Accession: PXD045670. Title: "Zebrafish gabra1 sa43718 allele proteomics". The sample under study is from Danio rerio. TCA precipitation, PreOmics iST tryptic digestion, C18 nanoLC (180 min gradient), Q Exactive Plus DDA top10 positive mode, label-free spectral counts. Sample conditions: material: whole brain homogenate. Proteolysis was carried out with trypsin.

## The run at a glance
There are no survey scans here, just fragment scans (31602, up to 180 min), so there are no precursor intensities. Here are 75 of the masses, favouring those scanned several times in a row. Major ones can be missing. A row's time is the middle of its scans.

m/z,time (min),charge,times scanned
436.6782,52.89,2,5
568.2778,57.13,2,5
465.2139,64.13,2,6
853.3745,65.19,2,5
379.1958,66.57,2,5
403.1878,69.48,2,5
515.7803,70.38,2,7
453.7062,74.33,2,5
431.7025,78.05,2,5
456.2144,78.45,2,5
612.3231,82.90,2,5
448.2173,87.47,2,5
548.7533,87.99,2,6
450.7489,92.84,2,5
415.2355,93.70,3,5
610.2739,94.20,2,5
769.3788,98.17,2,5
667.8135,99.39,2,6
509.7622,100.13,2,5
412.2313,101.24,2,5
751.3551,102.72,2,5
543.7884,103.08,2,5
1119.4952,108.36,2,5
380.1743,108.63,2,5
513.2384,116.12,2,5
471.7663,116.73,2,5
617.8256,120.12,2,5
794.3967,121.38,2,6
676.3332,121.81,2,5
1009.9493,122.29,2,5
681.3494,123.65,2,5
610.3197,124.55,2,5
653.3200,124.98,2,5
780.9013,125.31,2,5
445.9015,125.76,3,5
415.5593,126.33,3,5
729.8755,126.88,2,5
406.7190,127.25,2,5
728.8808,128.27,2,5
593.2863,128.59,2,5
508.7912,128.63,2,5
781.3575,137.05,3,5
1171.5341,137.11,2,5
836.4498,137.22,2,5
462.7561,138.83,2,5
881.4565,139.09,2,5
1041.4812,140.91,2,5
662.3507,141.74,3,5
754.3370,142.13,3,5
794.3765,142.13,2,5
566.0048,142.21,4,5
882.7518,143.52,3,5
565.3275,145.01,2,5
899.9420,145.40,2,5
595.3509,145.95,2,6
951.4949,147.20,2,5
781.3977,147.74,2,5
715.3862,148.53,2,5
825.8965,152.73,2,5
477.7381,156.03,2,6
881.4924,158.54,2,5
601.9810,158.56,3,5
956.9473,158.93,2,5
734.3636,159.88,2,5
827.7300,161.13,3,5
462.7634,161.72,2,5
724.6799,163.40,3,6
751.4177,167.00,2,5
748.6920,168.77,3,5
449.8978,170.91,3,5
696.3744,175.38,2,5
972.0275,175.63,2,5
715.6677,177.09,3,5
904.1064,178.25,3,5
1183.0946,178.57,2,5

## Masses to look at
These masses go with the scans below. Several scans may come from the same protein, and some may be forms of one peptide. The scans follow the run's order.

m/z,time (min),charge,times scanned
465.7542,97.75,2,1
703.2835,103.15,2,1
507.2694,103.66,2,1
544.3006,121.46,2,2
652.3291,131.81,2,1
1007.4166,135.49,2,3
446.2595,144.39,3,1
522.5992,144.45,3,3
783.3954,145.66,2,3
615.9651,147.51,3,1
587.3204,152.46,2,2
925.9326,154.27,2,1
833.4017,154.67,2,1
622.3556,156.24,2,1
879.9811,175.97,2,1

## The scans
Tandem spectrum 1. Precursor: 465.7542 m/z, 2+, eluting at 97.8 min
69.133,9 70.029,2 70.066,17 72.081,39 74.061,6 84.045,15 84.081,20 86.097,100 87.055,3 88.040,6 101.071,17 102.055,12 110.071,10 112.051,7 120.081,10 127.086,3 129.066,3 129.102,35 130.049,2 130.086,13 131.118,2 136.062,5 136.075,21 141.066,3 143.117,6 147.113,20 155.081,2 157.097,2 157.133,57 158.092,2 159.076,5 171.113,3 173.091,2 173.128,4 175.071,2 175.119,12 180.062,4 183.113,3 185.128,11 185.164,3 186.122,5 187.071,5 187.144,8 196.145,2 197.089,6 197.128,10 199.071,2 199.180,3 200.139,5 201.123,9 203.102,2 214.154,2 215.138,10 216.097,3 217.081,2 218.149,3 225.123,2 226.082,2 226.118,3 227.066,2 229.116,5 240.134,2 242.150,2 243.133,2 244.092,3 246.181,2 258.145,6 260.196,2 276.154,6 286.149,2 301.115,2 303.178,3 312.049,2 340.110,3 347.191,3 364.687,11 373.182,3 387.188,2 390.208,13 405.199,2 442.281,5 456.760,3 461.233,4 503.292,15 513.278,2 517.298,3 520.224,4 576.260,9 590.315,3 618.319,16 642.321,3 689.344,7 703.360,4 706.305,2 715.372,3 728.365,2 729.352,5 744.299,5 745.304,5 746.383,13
First choice: ALQDLSQR
Chance of being right: 99%
Source protein: Microtubule-actin cross-linking factor 1 isoform X1 (macf1a, A0AB32T8N6)
Ion assignments:
| m/z | ion |
|---|---|
| 86.097 | L/I immonium |
| 157.133 | a2+ |
| 101.071 | Q immonium |
| 618.319 | y5+ |
| 84.045 | Q-NH3 immonium |
| 503.292 | y4+ |
| 390.208 | y3+ |
| 746.383 | y6+ |
| 175.119 | y1+ |
| 364.687 | y6-H2O++ |
| 185.128 | b2+ |
| 88.040 | D immonium |
| 729.352 | y6-NH3+ |
| 303.178 | y2+ |
| 373.182 | y3-NH3+ |
| 158.092 | y1-NH3+ |
| 728.365 | y6-H2O+ |
| 286.149 | y2-NH3+ |

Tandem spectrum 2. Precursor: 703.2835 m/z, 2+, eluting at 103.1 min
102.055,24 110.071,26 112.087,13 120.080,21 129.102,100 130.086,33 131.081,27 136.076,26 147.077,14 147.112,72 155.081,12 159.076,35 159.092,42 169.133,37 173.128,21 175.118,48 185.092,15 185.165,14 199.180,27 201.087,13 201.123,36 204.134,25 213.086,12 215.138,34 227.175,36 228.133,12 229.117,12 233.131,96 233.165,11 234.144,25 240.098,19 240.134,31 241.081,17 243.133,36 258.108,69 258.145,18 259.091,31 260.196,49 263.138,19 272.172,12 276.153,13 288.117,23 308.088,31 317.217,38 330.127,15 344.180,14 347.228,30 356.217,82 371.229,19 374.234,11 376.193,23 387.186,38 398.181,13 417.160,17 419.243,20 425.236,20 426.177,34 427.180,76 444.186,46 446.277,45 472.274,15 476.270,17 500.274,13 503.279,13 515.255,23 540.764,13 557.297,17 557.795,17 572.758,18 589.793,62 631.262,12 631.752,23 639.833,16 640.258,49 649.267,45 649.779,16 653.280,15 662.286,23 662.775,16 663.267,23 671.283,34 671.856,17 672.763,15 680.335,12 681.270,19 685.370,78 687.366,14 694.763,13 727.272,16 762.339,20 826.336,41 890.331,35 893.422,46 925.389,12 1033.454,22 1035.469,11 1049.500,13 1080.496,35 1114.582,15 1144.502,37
First choice: SAEEVYEEM[Oxidation]M[Oxidation]R
Chance of being right: 90%
Source protein: Protein bassoon isoform X1 (bsnb, A0A8M2B2S6)
Ion assignments:
| m/z | ion |
|---|---|
| 175.118 | y1+ |
| 826.336 | y6-CH4SO+ |
| 890.331 | y6+ |
| 159.076 | b2+ |
| 671.283 | p-CH4SO++ |
| 131.081 | a2+ |
| 136.076 | Y immonium |
| 102.055 | E immonium |
| 288.117 | b3+ |
| 417.160 | b4+ |
| 727.272 | y5+ |
| 112.087 | R-NH3 immonium |
| 694.763 | p-NH3++ |

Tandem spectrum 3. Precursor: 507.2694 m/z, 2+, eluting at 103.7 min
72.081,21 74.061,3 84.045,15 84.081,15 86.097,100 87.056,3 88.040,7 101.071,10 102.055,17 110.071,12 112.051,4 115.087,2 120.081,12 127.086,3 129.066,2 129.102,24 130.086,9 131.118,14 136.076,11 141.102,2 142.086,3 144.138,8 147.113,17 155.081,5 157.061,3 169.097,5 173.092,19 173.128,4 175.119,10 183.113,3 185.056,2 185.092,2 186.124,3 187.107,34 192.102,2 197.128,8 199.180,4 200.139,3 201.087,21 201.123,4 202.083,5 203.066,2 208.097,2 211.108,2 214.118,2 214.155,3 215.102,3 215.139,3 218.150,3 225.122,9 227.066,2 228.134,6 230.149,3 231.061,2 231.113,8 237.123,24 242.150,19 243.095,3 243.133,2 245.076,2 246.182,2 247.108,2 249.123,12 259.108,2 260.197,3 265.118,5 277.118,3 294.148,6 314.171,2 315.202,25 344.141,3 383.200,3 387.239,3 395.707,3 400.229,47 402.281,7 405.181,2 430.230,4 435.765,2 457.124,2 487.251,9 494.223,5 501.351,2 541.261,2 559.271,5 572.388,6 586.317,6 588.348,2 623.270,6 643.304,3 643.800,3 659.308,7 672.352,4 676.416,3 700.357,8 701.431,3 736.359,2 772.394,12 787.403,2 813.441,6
First choice: AELNVGDPAK
Chance of being right: 99%
Source protein: Protein bassoon isoform X1 (bsnb, A0A8M2B2S6)
Ion assignments:
| m/z | ion |
|---|---|
| 86.097 | L/I immonium |
| 315.202 | y3+ |
| 129.102 | y1-H2O+ |
| 201.087 | b2+ |
| 72.081 | V immonium |
| 173.092 | a2+ |
| 147.113 | y1+ |
| 102.055 | E immonium |
| 84.045 | E-H2O immonium |
| 84.081 | K-NH3 immonium |
| 130.086 | y1-NH3+ |
| 487.251 | y5+ |
| 700.357 | y7+ |
| 88.040 | D immonium |
| 586.317 | y6+ |
| 813.441 | y8+ |
| 430.230 | y4+ |
| 201.123 | y2-NH3+ |
| 87.056 | N immonium |
| 200.139 | y2-H2O+ |
| 218.150 | y2+ |
| 314.171 | b3+ |
Further peaks fit a co-eluting peptide: DVQDDDEEAVRVK, charge 3, m/z 506.57; its peaks: b2+ 215.102, y2+ 246.182, y3+ 402.281, y4+ 501.351, y5+ 572.388, y6+ 701.431

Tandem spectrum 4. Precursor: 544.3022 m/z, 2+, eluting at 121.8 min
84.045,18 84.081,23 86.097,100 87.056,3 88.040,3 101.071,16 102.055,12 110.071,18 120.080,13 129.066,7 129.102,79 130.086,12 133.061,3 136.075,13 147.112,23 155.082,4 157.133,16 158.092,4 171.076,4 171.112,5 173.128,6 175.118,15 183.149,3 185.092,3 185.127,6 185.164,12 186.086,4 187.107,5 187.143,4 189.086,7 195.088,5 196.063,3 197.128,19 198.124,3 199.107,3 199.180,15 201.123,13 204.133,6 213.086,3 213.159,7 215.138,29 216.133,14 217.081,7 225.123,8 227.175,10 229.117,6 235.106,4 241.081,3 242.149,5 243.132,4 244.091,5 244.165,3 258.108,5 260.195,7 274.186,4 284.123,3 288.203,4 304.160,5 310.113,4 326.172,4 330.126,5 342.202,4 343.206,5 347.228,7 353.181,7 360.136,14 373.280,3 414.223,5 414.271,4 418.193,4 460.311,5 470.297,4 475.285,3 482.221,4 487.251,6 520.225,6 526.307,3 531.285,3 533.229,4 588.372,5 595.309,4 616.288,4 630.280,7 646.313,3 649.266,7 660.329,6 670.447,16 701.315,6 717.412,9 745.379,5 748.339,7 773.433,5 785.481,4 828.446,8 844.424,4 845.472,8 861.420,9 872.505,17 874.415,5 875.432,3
First choice: EIQELQSIK
Chance of being right: 99%
Source protein: a variant or close relative of Protein bassoon isoform X1 (bsnb, A0A8M2B2S6)
Ion assignments:
| m/z | ion |
|---|---|
| 86.097 | L/I immonium |
| 129.102 | y1-H2O+ |
| 215.138 | a2+ |
| 147.112 | y1+ |
| 84.081 | K-NH3 immonium |
| 84.045 | E-H2O immonium |
| 101.071 | Q immonium |
| 102.055 | a1+ |
| 130.086 | y1-NH3+ |
| 717.412 | y6+ |
| 828.446 | y7-NH3+ |
| 225.123 | b2-H2O+ |
| 845.472 | y7+ |
| 260.195 | y2+ |
| 353.181 | b3-H2O+ |
| 347.228 | y3+ |
| 588.372 | y5+ |
| 595.309 | b5-H2O+ |
| 243.132 | b2+ |
| 482.221 | b4-H2O+ |
| 475.285 | y4+ |
Further peaks fit a co-eluting peptide: SKSDPISLLK, charge 2, m/z 544.32; its peaks: b2+ 216.133, y3+ 373.280, b4+ 418.193, y4+ 460.311, y6+ 670.447, y8+ 872.505

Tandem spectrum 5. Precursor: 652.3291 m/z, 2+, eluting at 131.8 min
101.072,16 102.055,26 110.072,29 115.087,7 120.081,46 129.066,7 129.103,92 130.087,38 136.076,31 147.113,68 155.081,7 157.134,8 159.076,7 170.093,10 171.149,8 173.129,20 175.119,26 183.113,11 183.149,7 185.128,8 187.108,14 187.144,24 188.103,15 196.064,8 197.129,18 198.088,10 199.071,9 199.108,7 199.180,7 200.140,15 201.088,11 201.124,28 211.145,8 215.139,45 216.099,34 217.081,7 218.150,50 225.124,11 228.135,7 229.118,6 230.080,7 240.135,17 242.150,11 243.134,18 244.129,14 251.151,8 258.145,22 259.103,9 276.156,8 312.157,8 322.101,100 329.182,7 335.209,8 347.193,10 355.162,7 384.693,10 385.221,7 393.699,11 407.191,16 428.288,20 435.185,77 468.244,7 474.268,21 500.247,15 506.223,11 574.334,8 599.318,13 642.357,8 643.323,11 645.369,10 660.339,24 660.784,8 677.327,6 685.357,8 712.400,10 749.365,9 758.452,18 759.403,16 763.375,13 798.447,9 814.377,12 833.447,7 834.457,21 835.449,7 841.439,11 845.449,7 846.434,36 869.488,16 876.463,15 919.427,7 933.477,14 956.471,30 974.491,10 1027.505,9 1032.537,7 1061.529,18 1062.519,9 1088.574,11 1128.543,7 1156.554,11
First choice: ELSQSVADLGER
Chance of being right: 98%
Source protein: Microtubule-actin cross-linking factor 1 isoform X1 (macf1a, A0AB32T8N6)
Ion assignments:
| m/z | ion |
|---|---|
| 215.139 | a2+ |
| 846.434 | y8+ |
| 956.471 | y9-H2O+ |
| 175.119 | y1+ |
| 102.055 | a1+ |
| 660.339 | y6+ |
| 474.268 | y4+ |
| 1061.529 | y10+ |
| 243.134 | b2+ |
| 759.403 | y7+ |
| 101.072 | Q immonium |
| 643.323 | p-H2O++ |
| 225.124 | b2-H2O+ |
| 974.491 | y9+ |
| 312.157 | b3-H2O+ |
Further peaks fit a co-eluting peptide: RLDDVLEDAEK, charge 2, m/z 651.83; its peaks: y1+ 147.113, y2+ 276.156, y3+ 347.193, b3+ 385.221, b4+ 500.247, b5+ 599.318, b6+ 712.400, b7+ 841.439, b9+ 1027.505, b10+ 1156.554

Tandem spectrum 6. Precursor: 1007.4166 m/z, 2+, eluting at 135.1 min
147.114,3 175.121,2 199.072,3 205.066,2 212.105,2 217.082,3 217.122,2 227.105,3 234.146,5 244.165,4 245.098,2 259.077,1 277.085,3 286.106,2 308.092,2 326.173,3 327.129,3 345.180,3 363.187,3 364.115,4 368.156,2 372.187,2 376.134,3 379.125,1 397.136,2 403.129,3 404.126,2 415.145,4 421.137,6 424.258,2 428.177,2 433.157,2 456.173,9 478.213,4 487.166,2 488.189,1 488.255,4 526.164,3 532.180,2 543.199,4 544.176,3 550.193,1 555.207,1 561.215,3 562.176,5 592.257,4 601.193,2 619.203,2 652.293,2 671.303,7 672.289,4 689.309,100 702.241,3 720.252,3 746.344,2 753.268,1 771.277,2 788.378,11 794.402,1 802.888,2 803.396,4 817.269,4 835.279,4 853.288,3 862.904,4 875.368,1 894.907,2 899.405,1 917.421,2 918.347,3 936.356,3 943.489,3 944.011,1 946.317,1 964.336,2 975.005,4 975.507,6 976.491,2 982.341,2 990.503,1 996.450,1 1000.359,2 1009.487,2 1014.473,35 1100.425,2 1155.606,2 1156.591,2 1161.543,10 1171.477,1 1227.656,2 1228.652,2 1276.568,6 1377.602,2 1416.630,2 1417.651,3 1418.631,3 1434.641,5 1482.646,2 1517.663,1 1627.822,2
First choice: ESSEM[Oxidation]GTDFPEVPNDESK
Chance of being right: 99%
Source protein: Heterogeneous nuclear ribonucleoprotein U-like 1 (hnrnpul1, Q6NUT5)
Ion assignments:
| m/z | ion |
|---|---|
| 689.309 | y6+ |
| 1014.473 | y9+ |
| 788.378 | y7+ |
| 1161.543 | y10+ |
| 456.173 | internal PNDE |
| 671.303 | y6-H2O+ |
| 421.137 | internal SEM[Oxidation]G |
| 1276.568 | y11+ |
| 1434.641 | y13+ |
| 562.176 | b5-H2O+ |
| 234.146 | y2+ |
| 672.289 | y6-NH3+ |
| 835.279 | b8-H2O+ |
| 415.145 | b4-H2O+ |
| 592.257 | y5+ |
| 364.115 | internal SEM[Oxidation] |
| 478.213 | y4+ |
| 327.129 | internal PND |
| 363.187 | y3+ |
| 277.085 | internal EM[Oxidation] |
| 217.082 | b2+ |
| 936.356 | b9-CH4SO+ |
| 199.072 | b2-H2O+ |
| 345.180 | y3-H2O+ |
| 720.252 | b7-H2O+ |
| 326.173 | internal PEV |
| 227.105 | internal PE |
| 853.288 | b8+ |
| 147.114 | y1+ |
| 982.341 | b9-H2O+ |
| 205.066 | internal M[Oxidation]G |
| 1416.630 | y13-H2O+ |
| 652.293 | internal PEVPND |
| 212.105 | internal PN |
| 619.203 | b6-H2O+ |
| 1000.359 | b9+ |
| 917.421 | y8+ |
| 286.106 | b3-H2O+ |
| 433.157 | b4+ |
| 259.077 | internal EM[Oxidation]-H2O |
| 899.405 | y8-H2O+ |

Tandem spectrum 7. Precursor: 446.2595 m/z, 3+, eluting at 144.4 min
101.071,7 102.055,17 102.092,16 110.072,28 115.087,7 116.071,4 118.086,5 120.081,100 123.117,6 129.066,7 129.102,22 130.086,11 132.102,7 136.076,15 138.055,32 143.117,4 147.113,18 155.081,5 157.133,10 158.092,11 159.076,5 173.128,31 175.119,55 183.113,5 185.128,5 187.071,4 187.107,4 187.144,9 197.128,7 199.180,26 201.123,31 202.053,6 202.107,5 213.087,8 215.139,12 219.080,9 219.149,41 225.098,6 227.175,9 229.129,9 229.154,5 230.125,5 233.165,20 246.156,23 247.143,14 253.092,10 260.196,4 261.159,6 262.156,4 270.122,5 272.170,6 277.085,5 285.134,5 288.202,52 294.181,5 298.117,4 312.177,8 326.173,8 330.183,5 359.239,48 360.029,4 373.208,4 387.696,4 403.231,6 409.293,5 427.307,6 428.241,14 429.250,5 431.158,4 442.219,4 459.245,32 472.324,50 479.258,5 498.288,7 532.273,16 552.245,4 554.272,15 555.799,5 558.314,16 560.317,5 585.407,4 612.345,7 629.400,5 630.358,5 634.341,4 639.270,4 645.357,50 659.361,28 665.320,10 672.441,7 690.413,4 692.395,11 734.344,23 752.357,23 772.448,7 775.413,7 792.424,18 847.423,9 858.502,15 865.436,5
First choice: LLDHGESILLAR
Chance of being right: 99%
Source protein: Microtubule-actin cross-linking factor 1 isoform X1 (macf1a, A0AB32T8N6)
Ion assignments:
| m/z | ion |
|---|---|
| 175.119 | y1+ |
| 472.324 | y4+ |
| 359.239 | y3+ |
| 110.072 | H immonium |
| 199.180 | a2+ |
| 752.357 | b7+ |
| 734.344 | b7-H2O+ |
| 246.156 | y2+ |
| 102.055 | E immonium |
| 858.502 | y8+ |
| 158.092 | y1-NH3+ |
| 665.320 | b6+ |
| 847.423 | b8-H2O+ |
| 227.175 | b2+ |
| 229.129 | y2-NH3+ |
| 498.288 | y9++ |
| 672.441 | y6+ |
| 612.345 | y11++ |
| 865.436 | b8+ |
| 479.258 | b4+ |
| 555.799 | y10++ |
| 585.407 | y5+ |
Further peaks fit a co-eluting peptide: AM[Oxidation]ETLITVFHR, charge 3, m/z 445.24; its peaks: b2+ 219.080, y2+ 312.177, y3+ 459.245, y4+ 558.314, y5+ 659.361, y6+ 772.448

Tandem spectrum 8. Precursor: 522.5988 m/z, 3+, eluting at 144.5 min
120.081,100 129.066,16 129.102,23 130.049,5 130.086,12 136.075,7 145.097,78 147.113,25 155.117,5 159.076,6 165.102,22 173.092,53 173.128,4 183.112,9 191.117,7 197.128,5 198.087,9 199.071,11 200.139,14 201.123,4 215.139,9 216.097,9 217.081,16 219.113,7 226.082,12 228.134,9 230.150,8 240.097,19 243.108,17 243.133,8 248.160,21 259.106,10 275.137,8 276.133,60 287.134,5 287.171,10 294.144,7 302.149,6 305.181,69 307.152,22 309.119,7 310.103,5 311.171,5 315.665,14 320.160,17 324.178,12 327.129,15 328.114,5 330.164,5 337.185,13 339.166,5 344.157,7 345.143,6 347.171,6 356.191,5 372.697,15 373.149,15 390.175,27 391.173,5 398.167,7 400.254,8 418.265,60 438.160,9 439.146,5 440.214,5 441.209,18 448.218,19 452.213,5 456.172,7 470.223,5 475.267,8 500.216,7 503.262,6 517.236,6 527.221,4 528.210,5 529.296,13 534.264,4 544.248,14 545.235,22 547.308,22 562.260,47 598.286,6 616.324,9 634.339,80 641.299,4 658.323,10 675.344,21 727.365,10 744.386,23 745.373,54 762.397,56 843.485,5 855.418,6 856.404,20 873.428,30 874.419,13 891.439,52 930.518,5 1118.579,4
First choice: TAFQNIEQSELGTK
Chance of being right: 99%
Source protein: Apolipoprotein C-I (apoc1, E9QDI1)
Ion assignments:
| m/z | ion |
|---|---|
| 120.081 | F immonium |
| 634.339 | y6+ |
| 145.097 | a2+ |
| 305.181 | y3+ |
| 418.265 | y4+ |
| 276.133 | internal FQ |
| 762.397 | y7+ |
| 745.373 | y7-NH3+ |
| 173.092 | b2+ |
| 891.439 | y8+ |
| 562.260 | b5+ |
| 873.428 | y8-H2O+ |
| 390.175 | internal FQN |
| 147.113 | y1+ |
| 744.386 | y7-H2O+ |
| 129.102 | y1-H2O+ |
| 545.235 | b5-NH3+ |
| 547.308 | y5+ |
| 675.344 | b6+ |
| 248.160 | y2+ |
| 448.218 | b4+ |
| 243.108 | internal QN |
| 320.160 | b3+ |
| 217.081 | internal SE |
| 372.697 | y7-H2O++ |
| 200.139 | internal NI-CO |
| 544.248 | b5-H2O+ |
| 529.296 | y5-H2O+ |
| 874.419 | y8-NH3+ |
| 130.086 | y1-NH3+ |
| 199.071 | internal SE-H2O |
| 658.323 | b6-NH3+ |
| 287.171 | y3-H2O+ |
| 215.139 | internal IE-CO |
| 616.324 | y6-H2O+ |
| 216.097 | internal QS |
| 228.134 | internal NI |
| 198.087 | internal QS-H2O |
| 230.150 | y2-H2O+ |
| 243.133 | internal IE |
| 400.254 | y4-H2O+ |
| 191.117 | internal AF-CO |
| 219.113 | internal AF |
| 347.171 | internal AFQ |
| 302.149 | b3-H2O+ |
| 503.262 | internal FQNI |
| 159.076 | internal GT |
| 330.164 | internal SEL |
| 356.191 | internal QNI |
| 534.264 | a5+ |
| 201.123 | y4-NH3++ |

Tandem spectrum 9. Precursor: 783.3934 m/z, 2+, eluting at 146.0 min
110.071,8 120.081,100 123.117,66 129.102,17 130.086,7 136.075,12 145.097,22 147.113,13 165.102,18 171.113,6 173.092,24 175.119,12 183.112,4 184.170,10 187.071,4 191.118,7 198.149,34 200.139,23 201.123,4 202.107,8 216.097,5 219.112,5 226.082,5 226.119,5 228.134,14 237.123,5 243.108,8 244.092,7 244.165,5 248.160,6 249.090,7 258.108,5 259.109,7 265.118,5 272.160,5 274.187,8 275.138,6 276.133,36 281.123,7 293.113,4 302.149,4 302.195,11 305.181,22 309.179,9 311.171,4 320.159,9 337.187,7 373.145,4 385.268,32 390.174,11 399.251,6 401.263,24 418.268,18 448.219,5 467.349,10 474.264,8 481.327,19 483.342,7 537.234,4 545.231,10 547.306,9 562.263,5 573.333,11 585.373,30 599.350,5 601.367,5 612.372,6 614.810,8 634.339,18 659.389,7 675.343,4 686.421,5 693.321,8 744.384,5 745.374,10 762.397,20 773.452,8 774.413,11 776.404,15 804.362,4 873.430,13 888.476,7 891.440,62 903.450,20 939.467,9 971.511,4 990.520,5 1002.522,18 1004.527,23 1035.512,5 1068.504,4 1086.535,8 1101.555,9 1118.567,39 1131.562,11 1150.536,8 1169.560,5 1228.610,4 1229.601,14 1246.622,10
The same neutral mass as scan 8, in a different charge state, but 2 min later. Shared peaks include that scan's y1+, y2+, y3+, y4+, y5+, y6+, y7+ and y8+.
First choice: TAFQNIEQSELGTK
Chance of being right: 99%
Source protein: Apolipoprotein C-I (apoc1, E9QDI1)
Ion assignments:
| m/z | ion |
|---|---|
| 120.081 | F immonium |
| 891.440 | y8+ |
| 1118.567 | y10+ |
| 173.092 | b2+ |
| 1004.527 | y9+ |
| 305.181 | y3+ |
| 145.097 | a2+ |
| 762.397 | y7+ |
| 634.339 | y6+ |
| 418.268 | y4+ |
| 129.102 | y1-H2O+ |
| 1229.601 | y11-NH3+ |
| 147.113 | y1+ |
| 873.430 | y8-H2O+ |
| 390.174 | internal FQN |
| 545.231 | b5-NH3+ |
| 1246.622 | y11+ |
| 745.374 | y7-NH3+ |
| 320.159 | b3+ |
| 547.306 | y5+ |
| 614.810 | y11-H2O++ |
| 130.086 | y1-NH3+ |
| 248.160 | y2+ |
| 272.160 | internal LGT |
| 448.219 | b4+ |
| 562.263 | b5+ |
| 744.384 | y7-H2O+ |
| 675.343 | b6+ |
| 302.149 | b3-H2O+ |
| 1228.610 | y11-H2O+ |

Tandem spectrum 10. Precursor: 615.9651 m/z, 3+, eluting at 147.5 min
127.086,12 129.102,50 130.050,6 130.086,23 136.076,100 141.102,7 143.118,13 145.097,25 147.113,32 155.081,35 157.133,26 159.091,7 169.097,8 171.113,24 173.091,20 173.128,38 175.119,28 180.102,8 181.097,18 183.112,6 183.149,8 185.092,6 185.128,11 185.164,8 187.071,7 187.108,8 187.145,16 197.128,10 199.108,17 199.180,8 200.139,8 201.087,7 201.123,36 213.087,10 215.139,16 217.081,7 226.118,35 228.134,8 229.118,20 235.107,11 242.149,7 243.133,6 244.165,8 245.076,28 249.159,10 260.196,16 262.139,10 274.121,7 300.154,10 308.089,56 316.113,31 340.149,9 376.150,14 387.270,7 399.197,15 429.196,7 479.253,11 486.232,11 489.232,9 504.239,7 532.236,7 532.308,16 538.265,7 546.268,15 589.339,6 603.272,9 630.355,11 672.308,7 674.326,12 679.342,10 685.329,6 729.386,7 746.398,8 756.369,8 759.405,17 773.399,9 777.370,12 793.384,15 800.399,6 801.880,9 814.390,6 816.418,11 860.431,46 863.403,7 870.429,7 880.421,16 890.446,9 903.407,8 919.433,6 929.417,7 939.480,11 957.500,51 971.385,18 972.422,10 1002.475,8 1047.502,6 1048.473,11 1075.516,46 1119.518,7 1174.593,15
First choice: ATALDEAVSQSVQFHDK
Chance of being right: 90%
Source protein: Microtubule-actin cross-linking factor 1 isoform X1 (macf1a, A0AB32T8N6)
Ion assignments:
| m/z | ion |
|---|---|
| 129.102 | y1-H2O+ |
| 1075.516 | y9+ |
| 860.431 | y7+ |
| 155.081 | b2-H2O+ |
| 226.118 | b3-H2O+ |
| 147.113 | y1+ |
| 316.113 | internal DEA |
| 145.097 | a2+ |
| 130.086 | y1-NH3+ |
| 173.091 | b2+ |
| 1174.593 | y10+ |
| 793.384 | y14-NH3++ |
| 546.268 | y4+ |
| 399.197 | y3+ |
| 674.326 | y5+ |
| 486.232 | y8-NH3++ |
| 262.139 | y2+ |
| 300.154 | internal ALD |
| 801.880 | y14++ |
| 773.399 | y6+ |
| 756.369 | y6-NH3+ |
| 672.308 | b7+ |
| 538.265 | y9++ |
| 429.196 | internal ALDE |

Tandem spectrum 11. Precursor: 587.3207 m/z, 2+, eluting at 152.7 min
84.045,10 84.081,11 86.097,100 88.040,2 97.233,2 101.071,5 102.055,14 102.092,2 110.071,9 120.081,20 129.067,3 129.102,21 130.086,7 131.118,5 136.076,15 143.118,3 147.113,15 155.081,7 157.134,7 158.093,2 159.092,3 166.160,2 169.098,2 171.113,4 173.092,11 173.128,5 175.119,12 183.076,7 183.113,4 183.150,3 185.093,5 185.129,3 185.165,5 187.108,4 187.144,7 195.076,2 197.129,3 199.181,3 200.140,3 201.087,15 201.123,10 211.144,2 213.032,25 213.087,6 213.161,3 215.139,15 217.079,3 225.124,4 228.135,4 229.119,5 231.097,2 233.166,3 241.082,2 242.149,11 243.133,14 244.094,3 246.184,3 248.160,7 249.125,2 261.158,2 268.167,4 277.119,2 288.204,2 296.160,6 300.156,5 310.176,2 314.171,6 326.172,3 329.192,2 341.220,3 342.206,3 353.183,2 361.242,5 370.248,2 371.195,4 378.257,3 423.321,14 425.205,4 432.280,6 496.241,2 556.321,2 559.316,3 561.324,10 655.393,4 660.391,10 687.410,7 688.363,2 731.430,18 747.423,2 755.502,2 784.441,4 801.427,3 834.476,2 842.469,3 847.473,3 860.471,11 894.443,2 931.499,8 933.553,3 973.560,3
First choice: EALEAVEALTK
Chance of being right: 99%
Source protein: Cytoskeleton-associated protein 5 isoform X1 (ckap5, A0AC58IV72)
Ion assignments:
| m/z | ion |
|---|---|
| 86.097 | L/I immonium |
| 129.102 | y1-H2O+ |
| 731.430 | y7+ |
| 147.113 | y1+ |
| 201.087 | b2+ |
| 102.055 | a1+ |
| 84.081 | K-NH3 immonium |
| 860.471 | y8+ |
| 173.092 | a2+ |
| 84.045 | E-H2O immonium |
| 660.391 | y6+ |
| 561.324 | y5+ |
| 183.076 | b2-H2O+ |
| 248.160 | y2+ |
| 130.086 | y1-NH3+ |
| 432.280 | y4+ |
| 314.171 | b3+ |
| 296.160 | b3-H2O+ |
| 300.156 | internal EAV |
| 361.242 | y3+ |
| 425.205 | b4-H2O+ |
| 973.560 | y9+ |
| 496.241 | b5-H2O+ |
Further peaks fit a co-eluting peptide: LEFEVQVGPR, charge 2, m/z 587.32; its peaks: y1+ 175.119, b2+ 243.133, y3+ 329.192, y5+ 556.321, y6+ 655.393, y8+ 931.499

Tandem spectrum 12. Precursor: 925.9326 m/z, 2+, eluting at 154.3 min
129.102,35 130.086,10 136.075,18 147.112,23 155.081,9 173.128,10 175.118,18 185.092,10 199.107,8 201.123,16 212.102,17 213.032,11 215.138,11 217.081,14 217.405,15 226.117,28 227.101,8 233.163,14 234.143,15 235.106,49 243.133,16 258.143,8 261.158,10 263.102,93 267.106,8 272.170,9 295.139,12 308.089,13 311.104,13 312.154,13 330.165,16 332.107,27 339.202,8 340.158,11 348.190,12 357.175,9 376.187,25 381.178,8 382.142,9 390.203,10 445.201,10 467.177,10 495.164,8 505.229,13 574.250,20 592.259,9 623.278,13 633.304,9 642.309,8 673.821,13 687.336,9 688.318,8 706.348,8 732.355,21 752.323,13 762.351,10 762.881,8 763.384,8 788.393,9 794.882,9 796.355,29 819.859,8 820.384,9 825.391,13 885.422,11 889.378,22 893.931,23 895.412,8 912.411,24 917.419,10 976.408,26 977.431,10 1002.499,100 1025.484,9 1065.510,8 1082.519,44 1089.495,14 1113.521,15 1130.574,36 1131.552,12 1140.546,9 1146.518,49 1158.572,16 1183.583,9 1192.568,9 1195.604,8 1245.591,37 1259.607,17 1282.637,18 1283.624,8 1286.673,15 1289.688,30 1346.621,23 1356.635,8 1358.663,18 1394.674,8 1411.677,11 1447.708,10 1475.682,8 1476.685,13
First choice: DFIESLGLSHEQNM[Oxidation]SK
Chance of being right: 99%
Source protein: Eukaryotic translation initiation factor 3 subunit M (eif3m, Q7T3B0)
Ion assignments:
| m/z | ion |
|---|---|
| 263.102 | b2+ |
| 235.106 | a2+ |
| 1146.518 | y10+ |
| 1082.519 | y10-CH4SO+ |
| 129.102 | y1-H2O+ |
| 976.408 | y8+ |
| 376.187 | b3+ |
| 912.411 | y8-CH4SO+ |
| 1346.621 | y12+ |
| 893.931 | p-CH4SO++ |
| 147.112 | y1+ |
| 889.378 | y7+ |
| 574.250 | b5-H2O+ |
| 1282.637 | y12-CH4SO+ |
| 1259.607 | y11+ |
| 330.165 | internal IES |
| 234.143 | y2+ |
| 1089.495 | y9+ |
| 505.229 | b4+ |
| 312.154 | internal IES-H2O |
| 673.821 | y12++ |
| 752.323 | y6+ |
| 623.278 | y5+ |
| 1476.685 | y13+ iso1 |
| 348.190 | a3+ |
| 1411.677 | y13-CH4SO+ |
| 390.203 | internal FIE |
| 130.086 | y1-NH3+ |
| 917.419 | p-NH3++ |
| 687.336 | b6-H2O+ |
| 794.882 | y14++ |
| 592.259 | b5+ |
| 1195.604 | y11-CH4SO+ |
| 1475.682 | y13+ |
| 763.384 | y14-CH4SO++ iso1 |
| 381.178 | y3+ |
| 688.318 | y6-CH4SO+ |
| 258.143 | internal SLG |
| 1356.635 | b12+ |
| 762.881 | y14-CH4SO++ |
Further peaks fit a co-eluting peptide: TDDYLDQPC[Carbamidomethyl]IETINR, charge 2, m/z 926.93; its peaks: y1+ 175.118, b2+ 217.081, b3+ 332.107, y8+ 1002.499, y10+ 1245.591, y11+ 1358.663

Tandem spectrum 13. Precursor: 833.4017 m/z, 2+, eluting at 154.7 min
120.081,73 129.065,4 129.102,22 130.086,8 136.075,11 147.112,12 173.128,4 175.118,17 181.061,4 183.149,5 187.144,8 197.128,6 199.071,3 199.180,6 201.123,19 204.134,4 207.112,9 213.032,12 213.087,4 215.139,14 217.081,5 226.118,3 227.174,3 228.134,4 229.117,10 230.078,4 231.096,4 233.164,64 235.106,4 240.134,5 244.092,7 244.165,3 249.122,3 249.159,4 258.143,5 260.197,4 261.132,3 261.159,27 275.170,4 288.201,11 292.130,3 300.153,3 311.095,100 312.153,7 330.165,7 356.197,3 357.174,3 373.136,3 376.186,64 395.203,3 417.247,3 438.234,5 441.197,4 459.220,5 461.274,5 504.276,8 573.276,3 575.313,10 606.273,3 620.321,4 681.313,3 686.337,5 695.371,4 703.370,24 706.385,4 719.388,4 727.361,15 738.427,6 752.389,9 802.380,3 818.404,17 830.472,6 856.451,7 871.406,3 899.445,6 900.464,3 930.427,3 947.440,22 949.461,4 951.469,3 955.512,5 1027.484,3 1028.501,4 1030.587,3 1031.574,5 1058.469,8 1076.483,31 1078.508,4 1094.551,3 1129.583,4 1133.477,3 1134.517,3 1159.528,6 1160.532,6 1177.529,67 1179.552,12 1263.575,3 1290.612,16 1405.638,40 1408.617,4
First choice: FIDITEEDQASELR
Chance of being right: 99%
Source protein: Eukaryotic translation initiation factor 3 subunit M (eif3m, Q7T3B0)
Ion assignments:
| m/z | ion |
|---|---|
| 120.081 | F immonium |
| 1177.529 | y10+ |
| 376.186 | b3+ |
| 233.164 | a2+ |
| 1405.638 | y12+ |
| 1076.483 | y9+ |
| 261.159 | b2+ |
| 703.370 | y6+ |
| 947.440 | y8+ |
| 201.123 | internal ID-CO |
| 818.404 | y7+ |
| 175.118 | y1+ |
| 1290.612 | y11+ |
| 215.139 | internal IT |
| 288.201 | y2+ |
| 229.117 | internal ID |
| 575.313 | y5+ |
| 504.276 | y4+ |
| 1058.469 | y9-H2O+ |
| 187.144 | internal IT-CO |
| 244.092 | internal DQ |
| 312.153 | internal DIT-H2O |
| 330.165 | internal DIT |
| 1160.532 | y10-H2O+ iso1 |
| 1159.528 | y10-H2O+ |
| 197.128 | internal IT-H2O |
| 217.081 | internal SE |
| 231.096 | internal TE |
| 213.087 | internal TE-H2O |
| 417.247 | y3+ |
| 373.136 | internal EDQ |
| 199.071 | internal SE-H2O |

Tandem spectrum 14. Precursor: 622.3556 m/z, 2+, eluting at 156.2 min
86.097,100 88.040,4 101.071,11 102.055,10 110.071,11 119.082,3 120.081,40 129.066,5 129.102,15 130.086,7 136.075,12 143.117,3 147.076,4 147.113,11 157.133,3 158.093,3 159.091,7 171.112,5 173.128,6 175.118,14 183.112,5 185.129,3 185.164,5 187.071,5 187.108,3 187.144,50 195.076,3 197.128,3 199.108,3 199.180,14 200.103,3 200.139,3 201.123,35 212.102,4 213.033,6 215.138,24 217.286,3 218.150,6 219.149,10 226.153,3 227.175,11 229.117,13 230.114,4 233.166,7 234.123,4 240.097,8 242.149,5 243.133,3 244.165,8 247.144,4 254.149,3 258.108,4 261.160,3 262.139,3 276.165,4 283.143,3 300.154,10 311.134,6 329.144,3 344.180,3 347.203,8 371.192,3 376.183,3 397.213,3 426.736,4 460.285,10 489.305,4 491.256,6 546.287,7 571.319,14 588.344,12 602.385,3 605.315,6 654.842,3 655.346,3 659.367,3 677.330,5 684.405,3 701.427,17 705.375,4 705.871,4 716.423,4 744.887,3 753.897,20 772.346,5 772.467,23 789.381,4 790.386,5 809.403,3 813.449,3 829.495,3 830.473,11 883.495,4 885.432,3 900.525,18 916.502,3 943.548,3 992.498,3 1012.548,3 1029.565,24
First choice: TLEQALQLATR
Chance of being right: 99%
Source protein: Microtubule-actin cross-linking factor 1 isoform X1 (macf1a, A0AB32T8N6)
Ion assignments:
| m/z | ion |
|---|---|
| 86.097 | L/I immonium |
| 187.144 | a2+ |
| 215.138 | b2+ |
| 1029.565 | y9+ |
| 772.467 | y7+ |
| 900.525 | y8+ |
| 701.427 | y6+ |
| 571.319 | y5-NH3+ |
| 175.118 | y1+ |
| 588.344 | y5+ |
| 101.071 | Q immonium |
| 102.055 | E immonium |
| 460.285 | y4+ |
| 240.097 | internal EQ-H2O |
| 347.203 | y3+ |
| 311.134 | internal EQA-H2O |
| 242.149 | internal LQ |
| 276.165 | y2+ |
| 258.108 | internal EQ |
| 883.495 | y8-NH3+ |
| 230.114 | internal EQ-CO |
| 684.405 | y6-NH3+ |
| 243.133 | internal LE |
| 200.103 | internal QA |
| 157.133 | internal AL-CO |
| 329.144 | internal EQA |
| 197.128 | b2-H2O+ |
| 158.093 | y1-NH3+ |
| 185.129 | internal AL |
| 344.180 | b3+ |
| 371.192 | internal LEQ |
| 1012.548 | y9-NH3+ |

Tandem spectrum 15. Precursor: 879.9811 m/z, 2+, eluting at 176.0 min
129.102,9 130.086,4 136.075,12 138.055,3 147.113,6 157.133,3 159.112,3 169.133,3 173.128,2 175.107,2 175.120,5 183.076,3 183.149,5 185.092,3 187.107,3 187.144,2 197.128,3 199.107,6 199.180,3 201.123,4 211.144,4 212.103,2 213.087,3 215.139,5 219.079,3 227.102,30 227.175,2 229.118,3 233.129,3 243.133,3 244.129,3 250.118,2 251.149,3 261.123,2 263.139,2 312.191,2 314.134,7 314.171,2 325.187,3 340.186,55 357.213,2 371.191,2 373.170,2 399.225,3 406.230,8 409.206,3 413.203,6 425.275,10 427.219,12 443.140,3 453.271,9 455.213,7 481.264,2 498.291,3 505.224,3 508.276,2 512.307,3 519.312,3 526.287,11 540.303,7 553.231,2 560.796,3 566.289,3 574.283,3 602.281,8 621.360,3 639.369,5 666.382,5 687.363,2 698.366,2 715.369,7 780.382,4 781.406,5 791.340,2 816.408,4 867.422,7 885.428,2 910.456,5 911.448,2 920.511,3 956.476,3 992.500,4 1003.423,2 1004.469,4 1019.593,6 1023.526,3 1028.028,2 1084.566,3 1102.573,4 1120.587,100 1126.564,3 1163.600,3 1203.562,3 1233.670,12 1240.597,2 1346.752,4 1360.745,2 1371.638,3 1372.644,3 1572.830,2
First choice: VSPELIPIEDFITSAK
Chance of being right: 99%
Source protein: Large ribosomal subunit protein mL40 (mrpl40, Q66I86)
Ion assignments:
| m/z | ion |
|---|---|
| 1120.587 | y10+ |
| 340.186 | internal PEL |
| 1233.670 | y11+ |
| 427.219 | internal SPEL |
| 526.287 | b5+ |
| 129.102 | y1-H2O+ |
| 453.271 | internal PELI |
| 602.281 | internal PIEDF |
| 406.230 | y4+ |
| 455.213 | internal PIED |
| 314.134 | internal SPE |
| 715.369 | internal PIEDFI |
| 147.113 | y1+ |
| 413.203 | b4+ |
| 666.382 | y6+ |
| 781.406 | y7+ |
| 910.456 | y8+ |
| 639.369 | b6+ |
| 1346.752 | y12+ |
| 130.086 | y1-NH3+ |
| 201.123 | y2-NH3+ |
| 1102.573 | y10-H2O+ |
| 519.312 | y5+ |
| 498.291 | a5+ |
| 560.796 | y10++ |
| 187.107 | b2+ |
| 1023.526 | y9+ |
| 159.112 | a2+ |
| 621.360 | b6-H2O+ |
| 508.276 | b5-H2O+ |

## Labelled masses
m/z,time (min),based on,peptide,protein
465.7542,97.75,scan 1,ALQDLSQR,macf1a
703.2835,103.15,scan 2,SAEEVYEEM[Oxidation]M[Oxidation]R,bsnb
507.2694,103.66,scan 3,AELNVGDPAK,bsnb
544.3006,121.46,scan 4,EIQELQSIK,a variant or close relative of bsnb
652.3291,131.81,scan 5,ELSQSVADLGER,macf1a
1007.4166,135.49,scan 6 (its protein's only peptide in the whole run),ESSEM[Oxidation]GTDFPEVPNDESK,hnrnpul1 (rests on one peptide)
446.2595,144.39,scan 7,LLDHGESILLAR,macf1a
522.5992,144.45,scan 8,TAFQNIEQSELGTK,apoc1
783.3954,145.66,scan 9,TAFQNIEQSELGTK,apoc1
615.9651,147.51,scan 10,ATALDEAVSQSVQFHDK,macf1a
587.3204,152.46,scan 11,EALEAVEALTK,ckap5
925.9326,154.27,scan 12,DFIESLGLSHEQNM[Oxidation]SK,eif3m
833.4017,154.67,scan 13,FIDITEEDQASELR,eif3m
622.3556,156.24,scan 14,TLEQALQLATR,macf1a
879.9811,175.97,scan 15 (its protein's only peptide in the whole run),VSPELIPIEDFITSAK,mrpl40 (rests on one peptide)

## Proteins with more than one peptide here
- Scans 1, 5, 7, 10 and 14: 5 peptides of Microtubule-actin cross-linking factor 1 isoform X1 (macf1a, A0AB32T8N6). These scans cover residues 4891-4898, 5397-5408, 6371-6381, 6690-6706 and 7197-7208 of its 8252 residues.
- Scans 2, 3 and 4: 3 peptides of Protein bassoon isoform X1 (bsnb, A0A8M2B2S6) or of its close relatives.
- Scans 12 and 13: 2 peptides of Eukaryotic translation initiation factor 3 subunit M (eif3m, Q7T3B0). These scans cover residues 6-19 and 261-276 of its 375 residues.